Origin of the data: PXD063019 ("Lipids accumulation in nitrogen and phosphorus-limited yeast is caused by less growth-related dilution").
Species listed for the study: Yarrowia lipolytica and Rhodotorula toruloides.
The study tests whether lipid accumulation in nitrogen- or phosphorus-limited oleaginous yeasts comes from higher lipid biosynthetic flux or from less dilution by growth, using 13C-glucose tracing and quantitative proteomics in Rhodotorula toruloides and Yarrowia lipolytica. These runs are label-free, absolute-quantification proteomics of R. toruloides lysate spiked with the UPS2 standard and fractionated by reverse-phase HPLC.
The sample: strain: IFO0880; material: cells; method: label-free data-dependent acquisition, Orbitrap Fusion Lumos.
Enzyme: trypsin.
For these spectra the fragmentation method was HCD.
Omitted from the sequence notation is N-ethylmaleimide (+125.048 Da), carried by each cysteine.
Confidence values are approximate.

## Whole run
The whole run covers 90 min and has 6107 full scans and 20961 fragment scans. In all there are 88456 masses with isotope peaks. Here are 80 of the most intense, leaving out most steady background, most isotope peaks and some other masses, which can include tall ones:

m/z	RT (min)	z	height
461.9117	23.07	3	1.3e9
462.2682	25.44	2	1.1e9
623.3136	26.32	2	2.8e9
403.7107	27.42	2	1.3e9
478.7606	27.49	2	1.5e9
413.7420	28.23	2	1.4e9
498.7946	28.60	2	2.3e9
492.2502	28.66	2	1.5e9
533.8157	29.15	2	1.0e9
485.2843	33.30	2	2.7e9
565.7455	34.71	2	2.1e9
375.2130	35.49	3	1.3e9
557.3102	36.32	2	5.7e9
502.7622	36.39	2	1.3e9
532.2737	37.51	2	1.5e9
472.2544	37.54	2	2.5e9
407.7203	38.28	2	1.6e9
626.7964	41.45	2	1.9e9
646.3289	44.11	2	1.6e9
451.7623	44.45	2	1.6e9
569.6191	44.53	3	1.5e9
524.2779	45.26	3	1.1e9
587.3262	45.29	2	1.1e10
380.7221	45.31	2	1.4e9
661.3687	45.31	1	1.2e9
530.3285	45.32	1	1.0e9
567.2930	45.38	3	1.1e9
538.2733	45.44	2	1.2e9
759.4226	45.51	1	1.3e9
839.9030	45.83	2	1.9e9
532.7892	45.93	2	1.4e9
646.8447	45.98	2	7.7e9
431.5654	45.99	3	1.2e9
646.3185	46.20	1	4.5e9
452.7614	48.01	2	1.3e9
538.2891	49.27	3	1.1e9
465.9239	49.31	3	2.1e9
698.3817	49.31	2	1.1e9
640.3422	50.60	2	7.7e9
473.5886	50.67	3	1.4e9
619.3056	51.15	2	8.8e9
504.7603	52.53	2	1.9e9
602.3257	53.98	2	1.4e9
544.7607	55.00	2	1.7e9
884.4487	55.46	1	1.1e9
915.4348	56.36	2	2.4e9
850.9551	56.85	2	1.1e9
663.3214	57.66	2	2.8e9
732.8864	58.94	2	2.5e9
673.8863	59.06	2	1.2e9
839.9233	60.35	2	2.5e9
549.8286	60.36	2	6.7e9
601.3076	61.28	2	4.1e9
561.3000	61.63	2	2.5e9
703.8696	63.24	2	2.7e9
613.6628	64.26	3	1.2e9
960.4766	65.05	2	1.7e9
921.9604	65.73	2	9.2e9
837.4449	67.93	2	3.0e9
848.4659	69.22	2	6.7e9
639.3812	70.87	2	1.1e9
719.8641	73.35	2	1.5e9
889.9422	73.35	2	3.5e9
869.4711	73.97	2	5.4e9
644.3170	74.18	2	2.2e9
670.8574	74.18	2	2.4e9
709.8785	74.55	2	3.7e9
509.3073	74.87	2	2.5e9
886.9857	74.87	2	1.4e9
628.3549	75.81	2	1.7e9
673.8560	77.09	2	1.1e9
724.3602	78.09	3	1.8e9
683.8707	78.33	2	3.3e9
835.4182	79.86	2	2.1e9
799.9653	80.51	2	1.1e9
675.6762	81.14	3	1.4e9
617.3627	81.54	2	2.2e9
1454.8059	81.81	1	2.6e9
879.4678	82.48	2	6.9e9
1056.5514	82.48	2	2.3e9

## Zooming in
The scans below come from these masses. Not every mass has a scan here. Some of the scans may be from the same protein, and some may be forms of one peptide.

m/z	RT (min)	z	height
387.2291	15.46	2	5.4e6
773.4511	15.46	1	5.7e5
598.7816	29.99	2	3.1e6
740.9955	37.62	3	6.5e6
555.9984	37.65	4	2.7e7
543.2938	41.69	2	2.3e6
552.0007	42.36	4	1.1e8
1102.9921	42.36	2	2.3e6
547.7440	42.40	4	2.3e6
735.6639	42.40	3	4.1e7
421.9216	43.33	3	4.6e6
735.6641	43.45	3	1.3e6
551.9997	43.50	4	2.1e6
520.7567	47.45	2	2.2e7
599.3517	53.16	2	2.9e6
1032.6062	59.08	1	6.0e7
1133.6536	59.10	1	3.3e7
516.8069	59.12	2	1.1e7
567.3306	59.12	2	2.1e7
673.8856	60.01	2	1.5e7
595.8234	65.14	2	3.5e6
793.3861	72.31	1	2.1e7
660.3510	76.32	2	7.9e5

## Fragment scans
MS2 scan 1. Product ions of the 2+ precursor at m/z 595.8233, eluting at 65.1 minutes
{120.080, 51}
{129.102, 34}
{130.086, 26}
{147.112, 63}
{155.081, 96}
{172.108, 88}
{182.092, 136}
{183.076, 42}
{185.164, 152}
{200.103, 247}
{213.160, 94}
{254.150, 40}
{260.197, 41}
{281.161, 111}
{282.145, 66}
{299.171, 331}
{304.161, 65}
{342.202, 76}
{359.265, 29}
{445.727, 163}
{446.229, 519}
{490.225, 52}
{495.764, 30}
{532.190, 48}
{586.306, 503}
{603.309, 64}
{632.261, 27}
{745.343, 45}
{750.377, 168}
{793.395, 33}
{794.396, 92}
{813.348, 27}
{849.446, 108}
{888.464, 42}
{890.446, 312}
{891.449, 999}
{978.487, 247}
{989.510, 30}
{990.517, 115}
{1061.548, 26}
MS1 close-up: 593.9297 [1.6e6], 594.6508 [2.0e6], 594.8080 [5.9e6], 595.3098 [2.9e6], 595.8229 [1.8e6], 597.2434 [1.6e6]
Ranked matches:
1) LVEVFLADER (0.99)
Peaks accounted for:
  120.08 immonium F
  185.16 a2
  213.16 b2
  304.16 y2
  342.20 b3
  490.23 y4
  603.31 y5
  750.38 y6
  849.45 y7
  978.49 y8
Looks chimeric with: QAVPGMMDVLK [z=2] - y1 147.11, b2 200.10, y2 260.20, b3 299.17, y3 359.27, y7 793.40, y8 890.45, y9 989.51

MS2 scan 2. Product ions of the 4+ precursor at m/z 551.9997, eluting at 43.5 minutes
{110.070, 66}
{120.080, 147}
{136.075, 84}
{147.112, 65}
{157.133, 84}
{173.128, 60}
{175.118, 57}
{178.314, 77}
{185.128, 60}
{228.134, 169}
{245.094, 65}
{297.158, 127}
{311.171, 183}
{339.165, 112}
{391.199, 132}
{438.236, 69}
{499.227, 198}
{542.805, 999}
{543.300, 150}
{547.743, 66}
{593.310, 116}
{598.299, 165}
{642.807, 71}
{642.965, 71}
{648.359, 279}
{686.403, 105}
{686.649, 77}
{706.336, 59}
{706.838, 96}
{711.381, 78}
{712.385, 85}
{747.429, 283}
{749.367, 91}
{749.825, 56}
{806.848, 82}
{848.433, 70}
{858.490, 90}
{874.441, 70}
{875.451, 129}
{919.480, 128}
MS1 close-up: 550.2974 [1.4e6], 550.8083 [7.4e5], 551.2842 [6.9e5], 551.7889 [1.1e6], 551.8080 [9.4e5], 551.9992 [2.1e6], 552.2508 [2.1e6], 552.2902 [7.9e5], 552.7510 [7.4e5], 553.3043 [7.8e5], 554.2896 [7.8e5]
Ranked matches:
1) FMHEGSSQQEHLSNPYWK (0.90)
Peaks accounted for:
  110.07 immonium H
  120.08 immonium F
  136.08 immonium Y
  147.11 y1
  297.16 y4++
  547.74 precursor-NH3++++
  593.31 y4
  642.81 y10-NH3++
  642.97 y16+++
  686.65 y17+++
  706.34 y11-H2O++
  706.84 y11-NH3++
  749.83 b13++
  806.85 b14++

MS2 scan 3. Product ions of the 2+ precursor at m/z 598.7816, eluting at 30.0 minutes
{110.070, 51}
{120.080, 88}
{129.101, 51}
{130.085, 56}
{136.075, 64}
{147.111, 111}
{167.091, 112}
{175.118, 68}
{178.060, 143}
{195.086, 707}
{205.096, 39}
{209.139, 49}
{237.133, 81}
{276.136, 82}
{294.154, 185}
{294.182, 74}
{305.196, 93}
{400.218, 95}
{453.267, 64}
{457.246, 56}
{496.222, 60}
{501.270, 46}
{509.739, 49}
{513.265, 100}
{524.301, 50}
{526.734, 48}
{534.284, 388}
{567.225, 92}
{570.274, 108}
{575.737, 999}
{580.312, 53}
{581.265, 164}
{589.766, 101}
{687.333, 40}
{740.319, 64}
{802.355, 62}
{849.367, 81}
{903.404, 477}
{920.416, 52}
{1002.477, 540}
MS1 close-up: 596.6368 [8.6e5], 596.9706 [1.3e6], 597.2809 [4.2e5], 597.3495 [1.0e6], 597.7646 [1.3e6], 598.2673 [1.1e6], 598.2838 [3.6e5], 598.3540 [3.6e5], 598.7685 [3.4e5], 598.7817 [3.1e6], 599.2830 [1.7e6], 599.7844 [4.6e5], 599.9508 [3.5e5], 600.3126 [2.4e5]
Ranked matches:
1) GHVTDTEYFK (0.99)
Peaks accounted for:
  110.07 immonium H
  120.08 immonium F
  129.10 y1-H2O
  130.09 y1-NH3
  136.08 immonium Y
  147.11 y1
  167.09 a2
  195.09 b2
  209.14 int HV-CO
  237.13 int HV
  294.15 b3
  294.18 y2
  457.25 y3
  570.27 y9++
  589.77 precursor-H2O++
  687.33 y5
  740.32 b7
  802.36 y6
  903.40 y7
  1002.48 y8

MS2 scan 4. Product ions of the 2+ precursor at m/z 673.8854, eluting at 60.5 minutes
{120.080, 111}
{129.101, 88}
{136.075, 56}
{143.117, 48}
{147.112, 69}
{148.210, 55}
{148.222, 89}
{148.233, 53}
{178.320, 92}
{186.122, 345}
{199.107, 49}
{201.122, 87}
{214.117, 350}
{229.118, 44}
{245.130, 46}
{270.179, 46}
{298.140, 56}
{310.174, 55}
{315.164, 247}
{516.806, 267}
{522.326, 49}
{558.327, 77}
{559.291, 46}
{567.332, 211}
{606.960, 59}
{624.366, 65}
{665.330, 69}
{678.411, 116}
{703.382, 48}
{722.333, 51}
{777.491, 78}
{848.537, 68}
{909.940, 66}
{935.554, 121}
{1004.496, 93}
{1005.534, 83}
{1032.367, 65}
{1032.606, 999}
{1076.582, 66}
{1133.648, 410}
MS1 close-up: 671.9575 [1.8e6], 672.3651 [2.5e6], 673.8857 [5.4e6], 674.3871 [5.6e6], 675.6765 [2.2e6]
Ranked matches:
1) NVTPSAVGVIVYK (0.99)
Peaks accounted for:
  129.10 y1-H2O
  136.08 immonium Y
  147.11 y1
  186.12 a2
  199.11 int TP
  201.12 int VT
  214.12 b2
  270.18 int GVI
  298.14 b3-NH3
  310.17 y2
  315.16 b3
  516.81 y10++
  522.33 y4
  558.33 y11-H2O++
  567.33 y11++
  678.41 y6
  777.49 y7
  935.55 y9
  1032.61 y10
  1133.65 y11

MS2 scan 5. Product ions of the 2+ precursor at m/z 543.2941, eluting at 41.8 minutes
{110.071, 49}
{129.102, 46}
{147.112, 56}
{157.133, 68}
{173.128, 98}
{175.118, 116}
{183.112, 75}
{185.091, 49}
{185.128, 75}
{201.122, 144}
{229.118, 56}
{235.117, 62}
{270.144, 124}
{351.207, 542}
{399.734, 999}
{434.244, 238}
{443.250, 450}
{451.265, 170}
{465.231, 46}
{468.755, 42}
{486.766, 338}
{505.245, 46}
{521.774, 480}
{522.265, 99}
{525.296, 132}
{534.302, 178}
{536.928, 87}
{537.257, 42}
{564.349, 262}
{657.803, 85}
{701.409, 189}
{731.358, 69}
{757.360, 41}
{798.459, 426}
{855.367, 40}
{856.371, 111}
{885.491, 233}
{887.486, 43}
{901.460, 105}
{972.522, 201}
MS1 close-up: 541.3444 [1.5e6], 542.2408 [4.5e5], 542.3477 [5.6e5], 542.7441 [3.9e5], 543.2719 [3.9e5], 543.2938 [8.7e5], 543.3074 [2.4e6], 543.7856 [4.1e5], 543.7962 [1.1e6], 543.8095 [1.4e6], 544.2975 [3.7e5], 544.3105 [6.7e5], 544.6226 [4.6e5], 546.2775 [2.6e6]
Ranked matches: not identified
Seems to contain ions of: LSSPHIYIR [z=2] - y1 175.12, b2 201.12, y3 451.27, b5 522.27, y4 564.35, y5 701.41, y6 798.46, y7 885.49, y8 972.52

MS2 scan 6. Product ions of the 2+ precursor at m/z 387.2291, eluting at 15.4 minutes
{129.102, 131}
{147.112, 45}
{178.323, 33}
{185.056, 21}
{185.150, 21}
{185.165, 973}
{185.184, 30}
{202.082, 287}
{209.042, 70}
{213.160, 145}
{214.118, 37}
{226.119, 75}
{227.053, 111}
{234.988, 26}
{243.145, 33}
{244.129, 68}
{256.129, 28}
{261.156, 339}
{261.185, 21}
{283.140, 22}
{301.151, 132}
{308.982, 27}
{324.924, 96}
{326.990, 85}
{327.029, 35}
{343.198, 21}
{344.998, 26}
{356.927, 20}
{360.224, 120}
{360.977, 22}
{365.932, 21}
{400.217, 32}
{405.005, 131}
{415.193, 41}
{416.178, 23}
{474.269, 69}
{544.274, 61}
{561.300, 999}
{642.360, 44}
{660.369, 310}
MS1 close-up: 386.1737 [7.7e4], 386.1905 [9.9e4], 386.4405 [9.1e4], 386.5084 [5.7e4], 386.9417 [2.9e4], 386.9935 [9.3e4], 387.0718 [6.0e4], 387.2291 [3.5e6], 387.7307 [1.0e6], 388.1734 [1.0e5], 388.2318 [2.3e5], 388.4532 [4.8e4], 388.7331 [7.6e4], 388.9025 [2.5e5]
Ranked matches:
1) LVSNVNK (0.98)
Peaks accounted for:
  129.10 y1-H2O
  147.11 y1
  185.17 a2
  202.08 int SN
  213.16 b2
  214.12 int NV
  243.15 y2-H2O
  244.13 y2-NH3
  261.16 y2
  283.14 int VSN-H2O
  301.15 int VSN
  343.20 y3-NH3
  360.22 y3
  400.22 int VSNV
  415.19 int SNVN
  474.27 y4
  544.27 y5-NH3
  561.30 y5
  642.36 y6-H2O
  660.37 y6

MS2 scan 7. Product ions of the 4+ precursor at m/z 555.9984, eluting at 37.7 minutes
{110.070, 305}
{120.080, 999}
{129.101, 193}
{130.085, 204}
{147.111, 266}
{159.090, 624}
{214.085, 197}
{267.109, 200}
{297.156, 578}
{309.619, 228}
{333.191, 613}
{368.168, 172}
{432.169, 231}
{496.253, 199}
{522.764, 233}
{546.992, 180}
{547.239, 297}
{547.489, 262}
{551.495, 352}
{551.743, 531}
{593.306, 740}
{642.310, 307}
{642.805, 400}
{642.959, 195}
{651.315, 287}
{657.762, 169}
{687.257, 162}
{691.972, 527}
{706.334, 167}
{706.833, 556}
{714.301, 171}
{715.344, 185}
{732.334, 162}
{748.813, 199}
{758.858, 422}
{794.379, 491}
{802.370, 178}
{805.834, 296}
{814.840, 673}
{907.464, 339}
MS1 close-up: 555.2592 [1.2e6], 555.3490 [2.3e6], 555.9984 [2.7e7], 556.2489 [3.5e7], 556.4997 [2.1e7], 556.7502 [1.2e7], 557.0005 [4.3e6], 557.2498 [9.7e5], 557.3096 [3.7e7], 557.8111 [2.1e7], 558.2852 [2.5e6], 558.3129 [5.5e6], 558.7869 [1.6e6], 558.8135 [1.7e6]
Against scan 2, the neutral mass is about 15.99 Da heavier. Shared peaks include scan 2's y1, y4, y4++ and y16+++. Moved by the same mass, divided by the ion's charge: that scan's b14++ to 814.84, y17+++ to 691.97.
Ranked matches:
1) FM[Oxidation]HEGSSQQEHLSNPYWK (0.99)
Peaks accounted for:
  110.07 immonium H
  120.08 immonium F
  129.10 y1-H2O
  130.09 y1-NH3
  147.11 y1
  159.09 immonium W
  267.11 int HE
  297.16 y4++
  309.62 b5++
  333.19 y2
  368.17 b3-CH4SO
  432.17 b3
  496.25 y3
  522.76 y8++
  551.50 precursor-H2O++++
  551.74 precursor-NH3++++
  593.31 y4
  642.31 y10-H2O++
  642.81 y10-NH3++
  642.96 y16+++
  651.32 y10++
  657.76 b11++
  687.26 b6-H2O
  691.97 y17+++
  706.33 y11-H2O++
  706.83 y11-NH3++
  714.30 b12++
  715.34 y11++
  748.81 b13-H2O++
  758.86 y12++
  794.38 y6
  802.37 y13++
  805.83 b14-H2O++
  814.84 b14++
  907.46 y7

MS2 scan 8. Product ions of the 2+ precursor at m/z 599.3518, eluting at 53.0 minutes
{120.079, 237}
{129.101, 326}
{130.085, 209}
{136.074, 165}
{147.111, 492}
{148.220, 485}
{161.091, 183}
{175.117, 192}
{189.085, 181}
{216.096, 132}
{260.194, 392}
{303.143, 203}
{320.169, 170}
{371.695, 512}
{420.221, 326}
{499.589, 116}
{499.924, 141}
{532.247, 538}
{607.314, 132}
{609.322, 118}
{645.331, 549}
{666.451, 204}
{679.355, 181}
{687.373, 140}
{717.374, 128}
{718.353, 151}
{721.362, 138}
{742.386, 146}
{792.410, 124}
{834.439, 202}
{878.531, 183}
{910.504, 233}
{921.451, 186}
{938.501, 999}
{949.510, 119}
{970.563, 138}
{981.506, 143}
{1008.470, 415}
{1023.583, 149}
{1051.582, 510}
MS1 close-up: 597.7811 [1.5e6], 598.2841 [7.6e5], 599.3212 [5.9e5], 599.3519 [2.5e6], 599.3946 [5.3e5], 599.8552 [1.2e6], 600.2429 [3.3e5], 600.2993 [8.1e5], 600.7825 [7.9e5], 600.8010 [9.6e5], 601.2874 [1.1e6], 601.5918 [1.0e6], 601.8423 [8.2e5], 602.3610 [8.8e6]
Ranked matches:
1) YRPDLPPVLK (0.99)
Peaks accounted for:
  129.10 y1-H2O
  130.09 y1-NH3
  136.07 immonium Y
  147.11 y1
  260.19 y2
  303.14 b2-NH3
  320.17 b2
  371.70 b6++
  420.22 b7++
  532.25 b4
  645.33 b5
  666.45 y6
  742.39 b6
  878.53 y8
  910.50 a8
  938.50 b8
  1051.58 b9

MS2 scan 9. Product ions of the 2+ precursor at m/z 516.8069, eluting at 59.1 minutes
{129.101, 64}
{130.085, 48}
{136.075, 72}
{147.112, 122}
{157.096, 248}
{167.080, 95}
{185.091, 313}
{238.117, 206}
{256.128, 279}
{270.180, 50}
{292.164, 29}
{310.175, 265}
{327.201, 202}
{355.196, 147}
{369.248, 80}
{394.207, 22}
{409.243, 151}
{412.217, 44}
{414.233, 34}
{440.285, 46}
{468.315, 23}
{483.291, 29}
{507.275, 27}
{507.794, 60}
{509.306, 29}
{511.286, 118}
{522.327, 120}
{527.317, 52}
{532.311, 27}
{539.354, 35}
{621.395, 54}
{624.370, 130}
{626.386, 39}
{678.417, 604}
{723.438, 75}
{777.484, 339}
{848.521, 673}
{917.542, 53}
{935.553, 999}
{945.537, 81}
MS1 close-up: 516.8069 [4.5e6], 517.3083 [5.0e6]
Against scan 4, the neutral mass is about 314.16 Da lighter. Recurring here: that scan's y1, y2, y4, y6, y7 and y9.
Ranked matches:
1) PSAVGVIVYK (0.99)
Peaks accounted for:
  129.10 y1-H2O
  130.09 y1-NH3
  136.08 immonium Y
  147.11 y1
  157.10 a2
  167.08 b2-H2O
  185.09 b2
  238.12 b3-H2O
  256.13 b3
  270.18 int GVI
  292.16 y2-H2O
  310.18 y2
  327.20 a4
  355.20 b4
  369.25 int VGVI
  394.21 b5-H2O
  409.24 y3
  412.22 b5
  483.29 a6
  511.29 b6
  522.33 y4
  621.40 y5
  624.37 b7
  678.42 y6
  723.44 b8
  777.48 y7
  848.52 y8
  917.54 y9-H2O
  935.55 y9

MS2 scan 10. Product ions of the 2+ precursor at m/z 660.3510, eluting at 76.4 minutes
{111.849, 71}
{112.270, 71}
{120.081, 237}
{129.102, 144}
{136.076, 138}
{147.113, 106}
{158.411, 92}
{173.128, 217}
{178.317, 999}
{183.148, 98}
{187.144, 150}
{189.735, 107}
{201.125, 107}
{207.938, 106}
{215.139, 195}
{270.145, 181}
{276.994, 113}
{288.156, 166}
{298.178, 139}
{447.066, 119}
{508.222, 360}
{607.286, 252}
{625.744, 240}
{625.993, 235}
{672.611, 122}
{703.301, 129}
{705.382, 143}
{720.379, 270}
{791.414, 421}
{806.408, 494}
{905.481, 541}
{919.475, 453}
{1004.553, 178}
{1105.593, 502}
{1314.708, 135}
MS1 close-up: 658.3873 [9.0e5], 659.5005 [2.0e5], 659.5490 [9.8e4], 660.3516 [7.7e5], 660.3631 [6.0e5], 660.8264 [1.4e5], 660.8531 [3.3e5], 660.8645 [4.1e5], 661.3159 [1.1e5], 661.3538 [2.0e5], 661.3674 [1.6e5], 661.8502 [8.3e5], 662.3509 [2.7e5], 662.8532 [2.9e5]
Ranked matches:
1) SSLLQALVGEM[Oxidation]R (0.98)
Peaks accounted for:
  270.15 b3-H2O
  288.16 b3
  508.22 y4
  607.29 y5
  720.38 y6
  791.41 y7
  919.48 y8

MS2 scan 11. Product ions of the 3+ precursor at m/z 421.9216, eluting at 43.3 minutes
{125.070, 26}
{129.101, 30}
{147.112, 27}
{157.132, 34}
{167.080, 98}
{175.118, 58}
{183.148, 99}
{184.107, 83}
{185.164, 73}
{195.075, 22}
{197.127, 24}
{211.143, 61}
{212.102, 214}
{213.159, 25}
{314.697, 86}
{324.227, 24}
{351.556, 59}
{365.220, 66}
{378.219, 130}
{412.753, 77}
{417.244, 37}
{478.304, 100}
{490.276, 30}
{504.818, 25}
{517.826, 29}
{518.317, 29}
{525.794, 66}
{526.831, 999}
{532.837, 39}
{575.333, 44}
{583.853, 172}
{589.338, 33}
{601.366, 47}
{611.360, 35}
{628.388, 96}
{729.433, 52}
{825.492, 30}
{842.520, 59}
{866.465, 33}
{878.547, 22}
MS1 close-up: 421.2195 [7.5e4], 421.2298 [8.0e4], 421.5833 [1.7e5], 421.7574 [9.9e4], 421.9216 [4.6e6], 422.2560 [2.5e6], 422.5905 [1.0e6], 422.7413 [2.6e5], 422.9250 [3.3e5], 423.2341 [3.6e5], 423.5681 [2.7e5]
Ranked matches:
1) PNPILTPSIRR (0.99)
Peaks accounted for:
  175.12 y1
  183.15 int PI-CO
  184.11 a2
  195.08 b2-NH3
  211.14 int PI
  212.10 b2
  314.70 y5++
  324.23 int PIL
  351.56 y9+++
  365.22 y6++
  412.75 y7-H2O++
  478.30 y8++
  517.83 y9-H2O++
  518.32 y9-NH3++
  526.83 y9++
  575.33 y10-NH3++
  583.85 y10++
  611.36 y5-NH3
  628.39 y5
  729.43 y6
  825.49 y7-NH3
  842.52 y7

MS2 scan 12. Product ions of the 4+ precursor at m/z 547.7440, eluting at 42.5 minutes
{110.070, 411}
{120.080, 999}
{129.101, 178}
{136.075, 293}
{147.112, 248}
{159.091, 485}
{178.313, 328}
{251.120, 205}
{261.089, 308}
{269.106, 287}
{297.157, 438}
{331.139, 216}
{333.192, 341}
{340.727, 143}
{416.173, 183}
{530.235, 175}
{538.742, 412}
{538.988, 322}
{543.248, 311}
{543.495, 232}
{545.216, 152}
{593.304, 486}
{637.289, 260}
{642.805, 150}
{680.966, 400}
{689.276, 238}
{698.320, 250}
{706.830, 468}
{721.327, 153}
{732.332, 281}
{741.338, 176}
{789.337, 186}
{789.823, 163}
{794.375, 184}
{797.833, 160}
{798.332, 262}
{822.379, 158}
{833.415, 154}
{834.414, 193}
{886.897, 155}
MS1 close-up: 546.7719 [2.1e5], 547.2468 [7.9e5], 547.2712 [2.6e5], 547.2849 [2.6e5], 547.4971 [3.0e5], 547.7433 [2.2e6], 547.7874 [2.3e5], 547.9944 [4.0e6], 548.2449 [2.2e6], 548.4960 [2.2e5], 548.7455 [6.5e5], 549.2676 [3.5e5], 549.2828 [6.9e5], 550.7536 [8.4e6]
Relative to scan 2, this peptide measures about 17.02 Da lighter. Shared peaks include scan 2's y1, y4 and y4++. Moved by the same mass, divided by the ion's charge: that scan's b14++ to 798.33, y16+++ to 637.29, y17+++ to 680.97.
Ranked matches:
1) FMHEGSSQQ[Ammonia-loss]EHLSNPYWK (0.55)
2) FMHEGSSQ[Ammonia-loss]QEHLSNPYWK (0.10)
3) FMHEGSSQQEHLSN[Ammonia-loss]PYWK (0.05)
Fragments explained for the leading candidate:
  110.07 immonium H
  120.08 immonium F
  129.10 y1-H2O
  136.08 immonium Y
  147.11 y1
  159.09 immonium W
  251.12 a2
  269.11 int MH
  297.16 y4++
  333.19 y2
  416.17 b3
  543.25 precursor-H2O++++
  543.50 precursor-NH3++++
  545.22 b4
  593.30 y4
  637.29 y16+++
  642.81 y10++
  680.97 y17+++
  689.28 b6
  698.32 y11-NH3++
  706.83 y11++
  741.34 y12-H2O++
  789.34 b14-H2O++
  789.82 b14-NH3++
  794.38 y6
  798.33 b14++
  822.38 y14++
  886.90 y15++

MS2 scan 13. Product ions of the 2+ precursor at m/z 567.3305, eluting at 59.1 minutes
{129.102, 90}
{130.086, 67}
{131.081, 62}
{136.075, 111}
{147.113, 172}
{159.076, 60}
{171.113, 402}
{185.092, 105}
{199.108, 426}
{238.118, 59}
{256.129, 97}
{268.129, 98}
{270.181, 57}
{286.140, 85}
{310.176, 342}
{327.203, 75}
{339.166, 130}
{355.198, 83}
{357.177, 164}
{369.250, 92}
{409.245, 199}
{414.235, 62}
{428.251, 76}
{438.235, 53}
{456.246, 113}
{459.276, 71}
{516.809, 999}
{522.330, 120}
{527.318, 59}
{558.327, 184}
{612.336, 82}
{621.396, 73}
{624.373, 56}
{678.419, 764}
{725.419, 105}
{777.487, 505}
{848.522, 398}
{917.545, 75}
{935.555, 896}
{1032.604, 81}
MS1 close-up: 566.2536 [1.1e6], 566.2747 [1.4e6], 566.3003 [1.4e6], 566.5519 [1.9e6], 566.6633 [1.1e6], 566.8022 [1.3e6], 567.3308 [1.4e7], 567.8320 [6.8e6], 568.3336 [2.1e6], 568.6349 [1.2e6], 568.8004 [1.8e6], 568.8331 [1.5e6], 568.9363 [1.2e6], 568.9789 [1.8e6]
Against scan 9, this peptide measures about 101.05 Da heavier. The two peak together, so the shorter may have broken off the longer in the ion source. Shared peaks include that scan's y2, y3, y4, y5, y6, y7, y8 and y9. Moved by the same mass: scan 9's b2 to 286.14 (b3 here), b3 to 357.18 (b4 here), b4 to 456.25 (b5 here), b6 to 612.34 (b7 here), b7 to 725.42 (b8 here).
Ranked matches:
1) TPSAVGVIVYK (0.99)
Peaks accounted for:
  129.10 y1-H2O
  130.09 y1-NH3
  131.08 int SA-CO
  136.08 immonium Y
  147.11 y1
  159.08 int SA
  171.11 a2
  185.09 int PS
  199.11 b2
  238.12 int PSA-H2O
  256.13 int PSA
  268.13 b3-H2O
  270.18 int GVI
  286.14 b3
  310.18 y2
  327.20 int AVGV
  339.17 b4-H2O
  355.20 int PSAV
  357.18 b4
  369.25 int VGVI
  409.25 y3
  428.25 a5
  438.24 b5-H2O
  456.25 b5
  459.28 y9-H2O++
  516.81 y10++
  522.33 y4
  558.33 precursor-H2O++
  612.34 b7
  621.40 y5
  678.42 y6
  725.42 b8
  777.49 y7
  848.52 y8
  917.55 y9-H2O
  935.56 y9
  1032.60 y10

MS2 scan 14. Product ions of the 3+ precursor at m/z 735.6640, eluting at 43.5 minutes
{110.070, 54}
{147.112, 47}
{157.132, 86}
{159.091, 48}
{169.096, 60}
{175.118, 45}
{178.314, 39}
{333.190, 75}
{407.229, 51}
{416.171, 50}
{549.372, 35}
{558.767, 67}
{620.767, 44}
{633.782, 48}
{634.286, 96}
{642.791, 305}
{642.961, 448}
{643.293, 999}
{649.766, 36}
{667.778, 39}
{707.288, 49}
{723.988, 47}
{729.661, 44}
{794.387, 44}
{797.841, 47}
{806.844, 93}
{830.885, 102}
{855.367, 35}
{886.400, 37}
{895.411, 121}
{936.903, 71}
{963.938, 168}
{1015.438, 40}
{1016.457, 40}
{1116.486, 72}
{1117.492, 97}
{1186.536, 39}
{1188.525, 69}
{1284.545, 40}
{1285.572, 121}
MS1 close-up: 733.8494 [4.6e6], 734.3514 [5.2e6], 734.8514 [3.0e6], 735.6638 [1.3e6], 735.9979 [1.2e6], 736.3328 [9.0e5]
Same neutral mass as scan 2, at another charge and at about the same time. Recurring here: scan 2's b14++, y1 and y16+++.
Ranked matches:
1) FMHEGSSQQEHLSNPYWK (0.99)
Peaks accounted for:
  110.07 immonium H
  147.11 y1
  159.09 immonium W
  333.19 y2
  416.17 b3
  642.96 y16+++
  643.29 y16+++ isotope
  649.77 b11++
  729.66 precursor-H2O+++
  794.39 y6
  797.84 b14-H2O++
  806.84 b14++
  830.89 y14++
  855.37 b15++
  886.40 y15-H2O++
  895.41 y15++
  936.90 b16++
  963.94 y16++

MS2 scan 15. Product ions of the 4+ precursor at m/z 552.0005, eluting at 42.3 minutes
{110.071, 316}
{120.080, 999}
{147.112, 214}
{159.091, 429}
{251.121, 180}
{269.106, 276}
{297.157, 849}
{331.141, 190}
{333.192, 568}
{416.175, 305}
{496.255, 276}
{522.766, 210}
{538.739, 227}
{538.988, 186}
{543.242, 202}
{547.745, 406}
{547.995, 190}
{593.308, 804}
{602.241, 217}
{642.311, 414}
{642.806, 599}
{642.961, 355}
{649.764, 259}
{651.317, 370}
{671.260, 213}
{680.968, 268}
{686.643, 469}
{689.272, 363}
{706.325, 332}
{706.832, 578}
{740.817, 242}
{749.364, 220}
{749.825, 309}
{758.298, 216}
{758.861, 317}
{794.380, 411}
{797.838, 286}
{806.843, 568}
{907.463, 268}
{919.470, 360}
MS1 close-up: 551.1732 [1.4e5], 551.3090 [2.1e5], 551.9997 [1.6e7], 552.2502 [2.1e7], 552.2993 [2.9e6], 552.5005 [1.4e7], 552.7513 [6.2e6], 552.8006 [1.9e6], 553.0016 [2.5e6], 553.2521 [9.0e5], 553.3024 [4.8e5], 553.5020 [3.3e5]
Same neutral mass as scan 14, in a different charge state. Shared peaks include that scan's b3, b11++, b14++, y1, y2, y6 and y16+++.
Ranked matches:
1) FMHEGSSQQEHLSNPYWK (0.99)
Peaks accounted for:
  110.07 immonium H
  120.08 immonium F
  147.11 y1
  159.09 immonium W
  251.12 a2
  269.11 int MH
  297.16 y4++
  333.19 y2
  416.18 b3
  496.26 y3
  522.77 y8++
  547.75 precursor-NH3++++
  548.00 precursor-NH3++++ isotope
  593.31 y4
  602.24 b5
  642.31 y10-H2O++
  642.81 y10-NH3++
  642.96 y16+++
  649.76 b11++
  651.32 y10++
  671.26 b6-H2O
  686.64 y17+++
  689.27 b6
  706.83 y11-NH3++
  740.82 b13-H2O++
  749.83 b13++
  758.30 b7-H2O
  758.86 y12++
  794.38 y6
  797.84 b14-H2O++
  806.84 b14++
  907.46 y7

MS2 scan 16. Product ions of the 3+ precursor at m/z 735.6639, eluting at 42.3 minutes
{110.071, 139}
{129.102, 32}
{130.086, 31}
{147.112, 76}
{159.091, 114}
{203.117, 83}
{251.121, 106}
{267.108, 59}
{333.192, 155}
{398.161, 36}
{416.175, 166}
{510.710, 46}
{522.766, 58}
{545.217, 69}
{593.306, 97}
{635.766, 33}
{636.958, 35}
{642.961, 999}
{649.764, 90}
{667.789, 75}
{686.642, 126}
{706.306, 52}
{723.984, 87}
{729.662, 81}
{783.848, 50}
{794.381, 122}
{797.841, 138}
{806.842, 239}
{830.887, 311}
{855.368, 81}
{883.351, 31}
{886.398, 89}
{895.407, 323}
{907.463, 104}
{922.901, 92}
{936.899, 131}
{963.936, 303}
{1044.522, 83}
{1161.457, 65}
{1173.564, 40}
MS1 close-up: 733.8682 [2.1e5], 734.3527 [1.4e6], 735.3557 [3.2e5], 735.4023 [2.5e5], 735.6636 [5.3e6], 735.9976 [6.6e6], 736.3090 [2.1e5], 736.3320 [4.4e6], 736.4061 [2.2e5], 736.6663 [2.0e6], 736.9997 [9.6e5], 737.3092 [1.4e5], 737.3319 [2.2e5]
The same neutral mass as scan 2, in a different charge state. The peaks in common include that scan's b14++, y1, y4, y16+++ and y17+++.
Ranked matches:
1) FMHEGSSQQEHLSNPYWK (0.99)
Peaks accounted for:
  110.07 immonium H
  129.10 y1-H2O
  130.09 y1-NH3
  147.11 y1
  159.09 immonium W
  251.12 a2
  267.11 int HE
  333.19 y2
  398.16 b3-H2O
  416.18 b3
  522.77 y8++
  545.22 b4
  593.31 y4
  642.96 y16+++
  649.76 b11++
  686.64 y17+++
  706.31 b12++
  729.66 precursor-H2O+++
  794.38 y6
  797.84 b14-H2O++
  806.84 b14++
  830.89 y14++
  855.37 b15++
  886.40 y15-H2O++
  895.41 y15++
  907.46 y7
  936.90 b16++
  963.94 y16++
  1044.52 y8
  1161.46 b10
  1173.56 y9

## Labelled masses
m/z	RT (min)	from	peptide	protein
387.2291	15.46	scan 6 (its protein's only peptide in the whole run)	LVSNVNK	Arginase (A0A061ARP5) (rests on one peptide)
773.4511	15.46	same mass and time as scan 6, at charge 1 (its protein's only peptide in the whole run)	LVSNVNK	Arginase (A0A061ARP5) (rests on one peptide)
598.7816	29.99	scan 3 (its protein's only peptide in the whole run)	GHVTDTEYFK	RHTO0S01e03818g1_1 (A0A061ALM3) (rests on one peptide)
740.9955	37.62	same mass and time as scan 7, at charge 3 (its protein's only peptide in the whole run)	FM[Oxidation]HEGSSQQEHLSNPYWK	ABM domain-containing protein (A0A0K3CN90) (rests on one peptide)
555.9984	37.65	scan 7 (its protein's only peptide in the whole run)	FM[Oxidation]HEGSSQQEHLSNPYWK	ABM domain-containing protein (A0A0K3CN90) (rests on one peptide)
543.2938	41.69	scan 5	unknown	-
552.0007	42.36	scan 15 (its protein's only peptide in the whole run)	FMHEGSSQQEHLSNPYWK	ABM domain-containing protein (A0A0K3CN90) (rests on one peptide)
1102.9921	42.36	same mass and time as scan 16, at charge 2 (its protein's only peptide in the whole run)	FMHEGSSQQEHLSNPYWK	ABM domain-containing protein (A0A0K3CN90) (rests on one peptide)
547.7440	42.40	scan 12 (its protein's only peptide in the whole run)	FMHEGSSQQ[Ammonia-loss]EHLSNPYWK (uncertain)	ABM domain-containing protein (A0A0K3CN90), if the peptide is right (rests on one peptide)
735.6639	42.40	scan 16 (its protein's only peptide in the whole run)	FMHEGSSQQEHLSNPYWK	ABM domain-containing protein (A0A0K3CN90) (rests on one peptide)
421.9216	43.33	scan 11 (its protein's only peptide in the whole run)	PNPILTPSIRR	NADH dehydrogenase [ubiquinone] 1 alpha subcomplex subunit (A0A0K3CK36) (rests on one peptide)
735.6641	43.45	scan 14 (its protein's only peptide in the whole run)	FMHEGSSQQEHLSNPYWK	ABM domain-containing protein (A0A0K3CN90) (rests on one peptide)
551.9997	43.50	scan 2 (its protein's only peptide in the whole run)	FMHEGSSQQEHLSNPYWK	ABM domain-containing protein (A0A0K3CN90) (rests on one peptide)
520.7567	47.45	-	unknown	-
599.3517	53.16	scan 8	YRPDLPPVLK	ABC transporter (A0A2T0AAR4)
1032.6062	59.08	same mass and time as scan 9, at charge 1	PSAVGVIVYK	RHTO0S19e02322g1_1 (A0A061BL35)
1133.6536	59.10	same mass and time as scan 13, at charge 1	TPSAVGVIVYK	RHTO0S19e02322g1_1 (A0A061BL35)
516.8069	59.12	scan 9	PSAVGVIVYK	RHTO0S19e02322g1_1 (A0A061BL35)
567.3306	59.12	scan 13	TPSAVGVIVYK	RHTO0S19e02322g1_1 (A0A061BL35)
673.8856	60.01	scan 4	NVTPSAVGVIVYK	RHTO0S19e02322g1_1 (A0A061BL35)
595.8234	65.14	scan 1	LVEVFLADER	ABC transporter (A0A2T0AAR4)
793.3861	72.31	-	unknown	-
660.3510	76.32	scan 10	SSLLQALVGEM[Oxidation]R	ABC transporter (A0A2T0AAR4)

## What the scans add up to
- Scans 1, 8 and 10: 3 peptides of ABC transporter (AAT19DRAFT_14111, A0A2T0AAR4). These scans cover residues 494-503, 641-652 and 1215-1224 of its 1480 residues.
- Scans 4, 9 and 13: 3 peptides of RHTO0S19e02322g1_1 (FGENESH: predicted gene_13.216, A0A061BL35). These scans cover residues 66-78 of its 160 residues.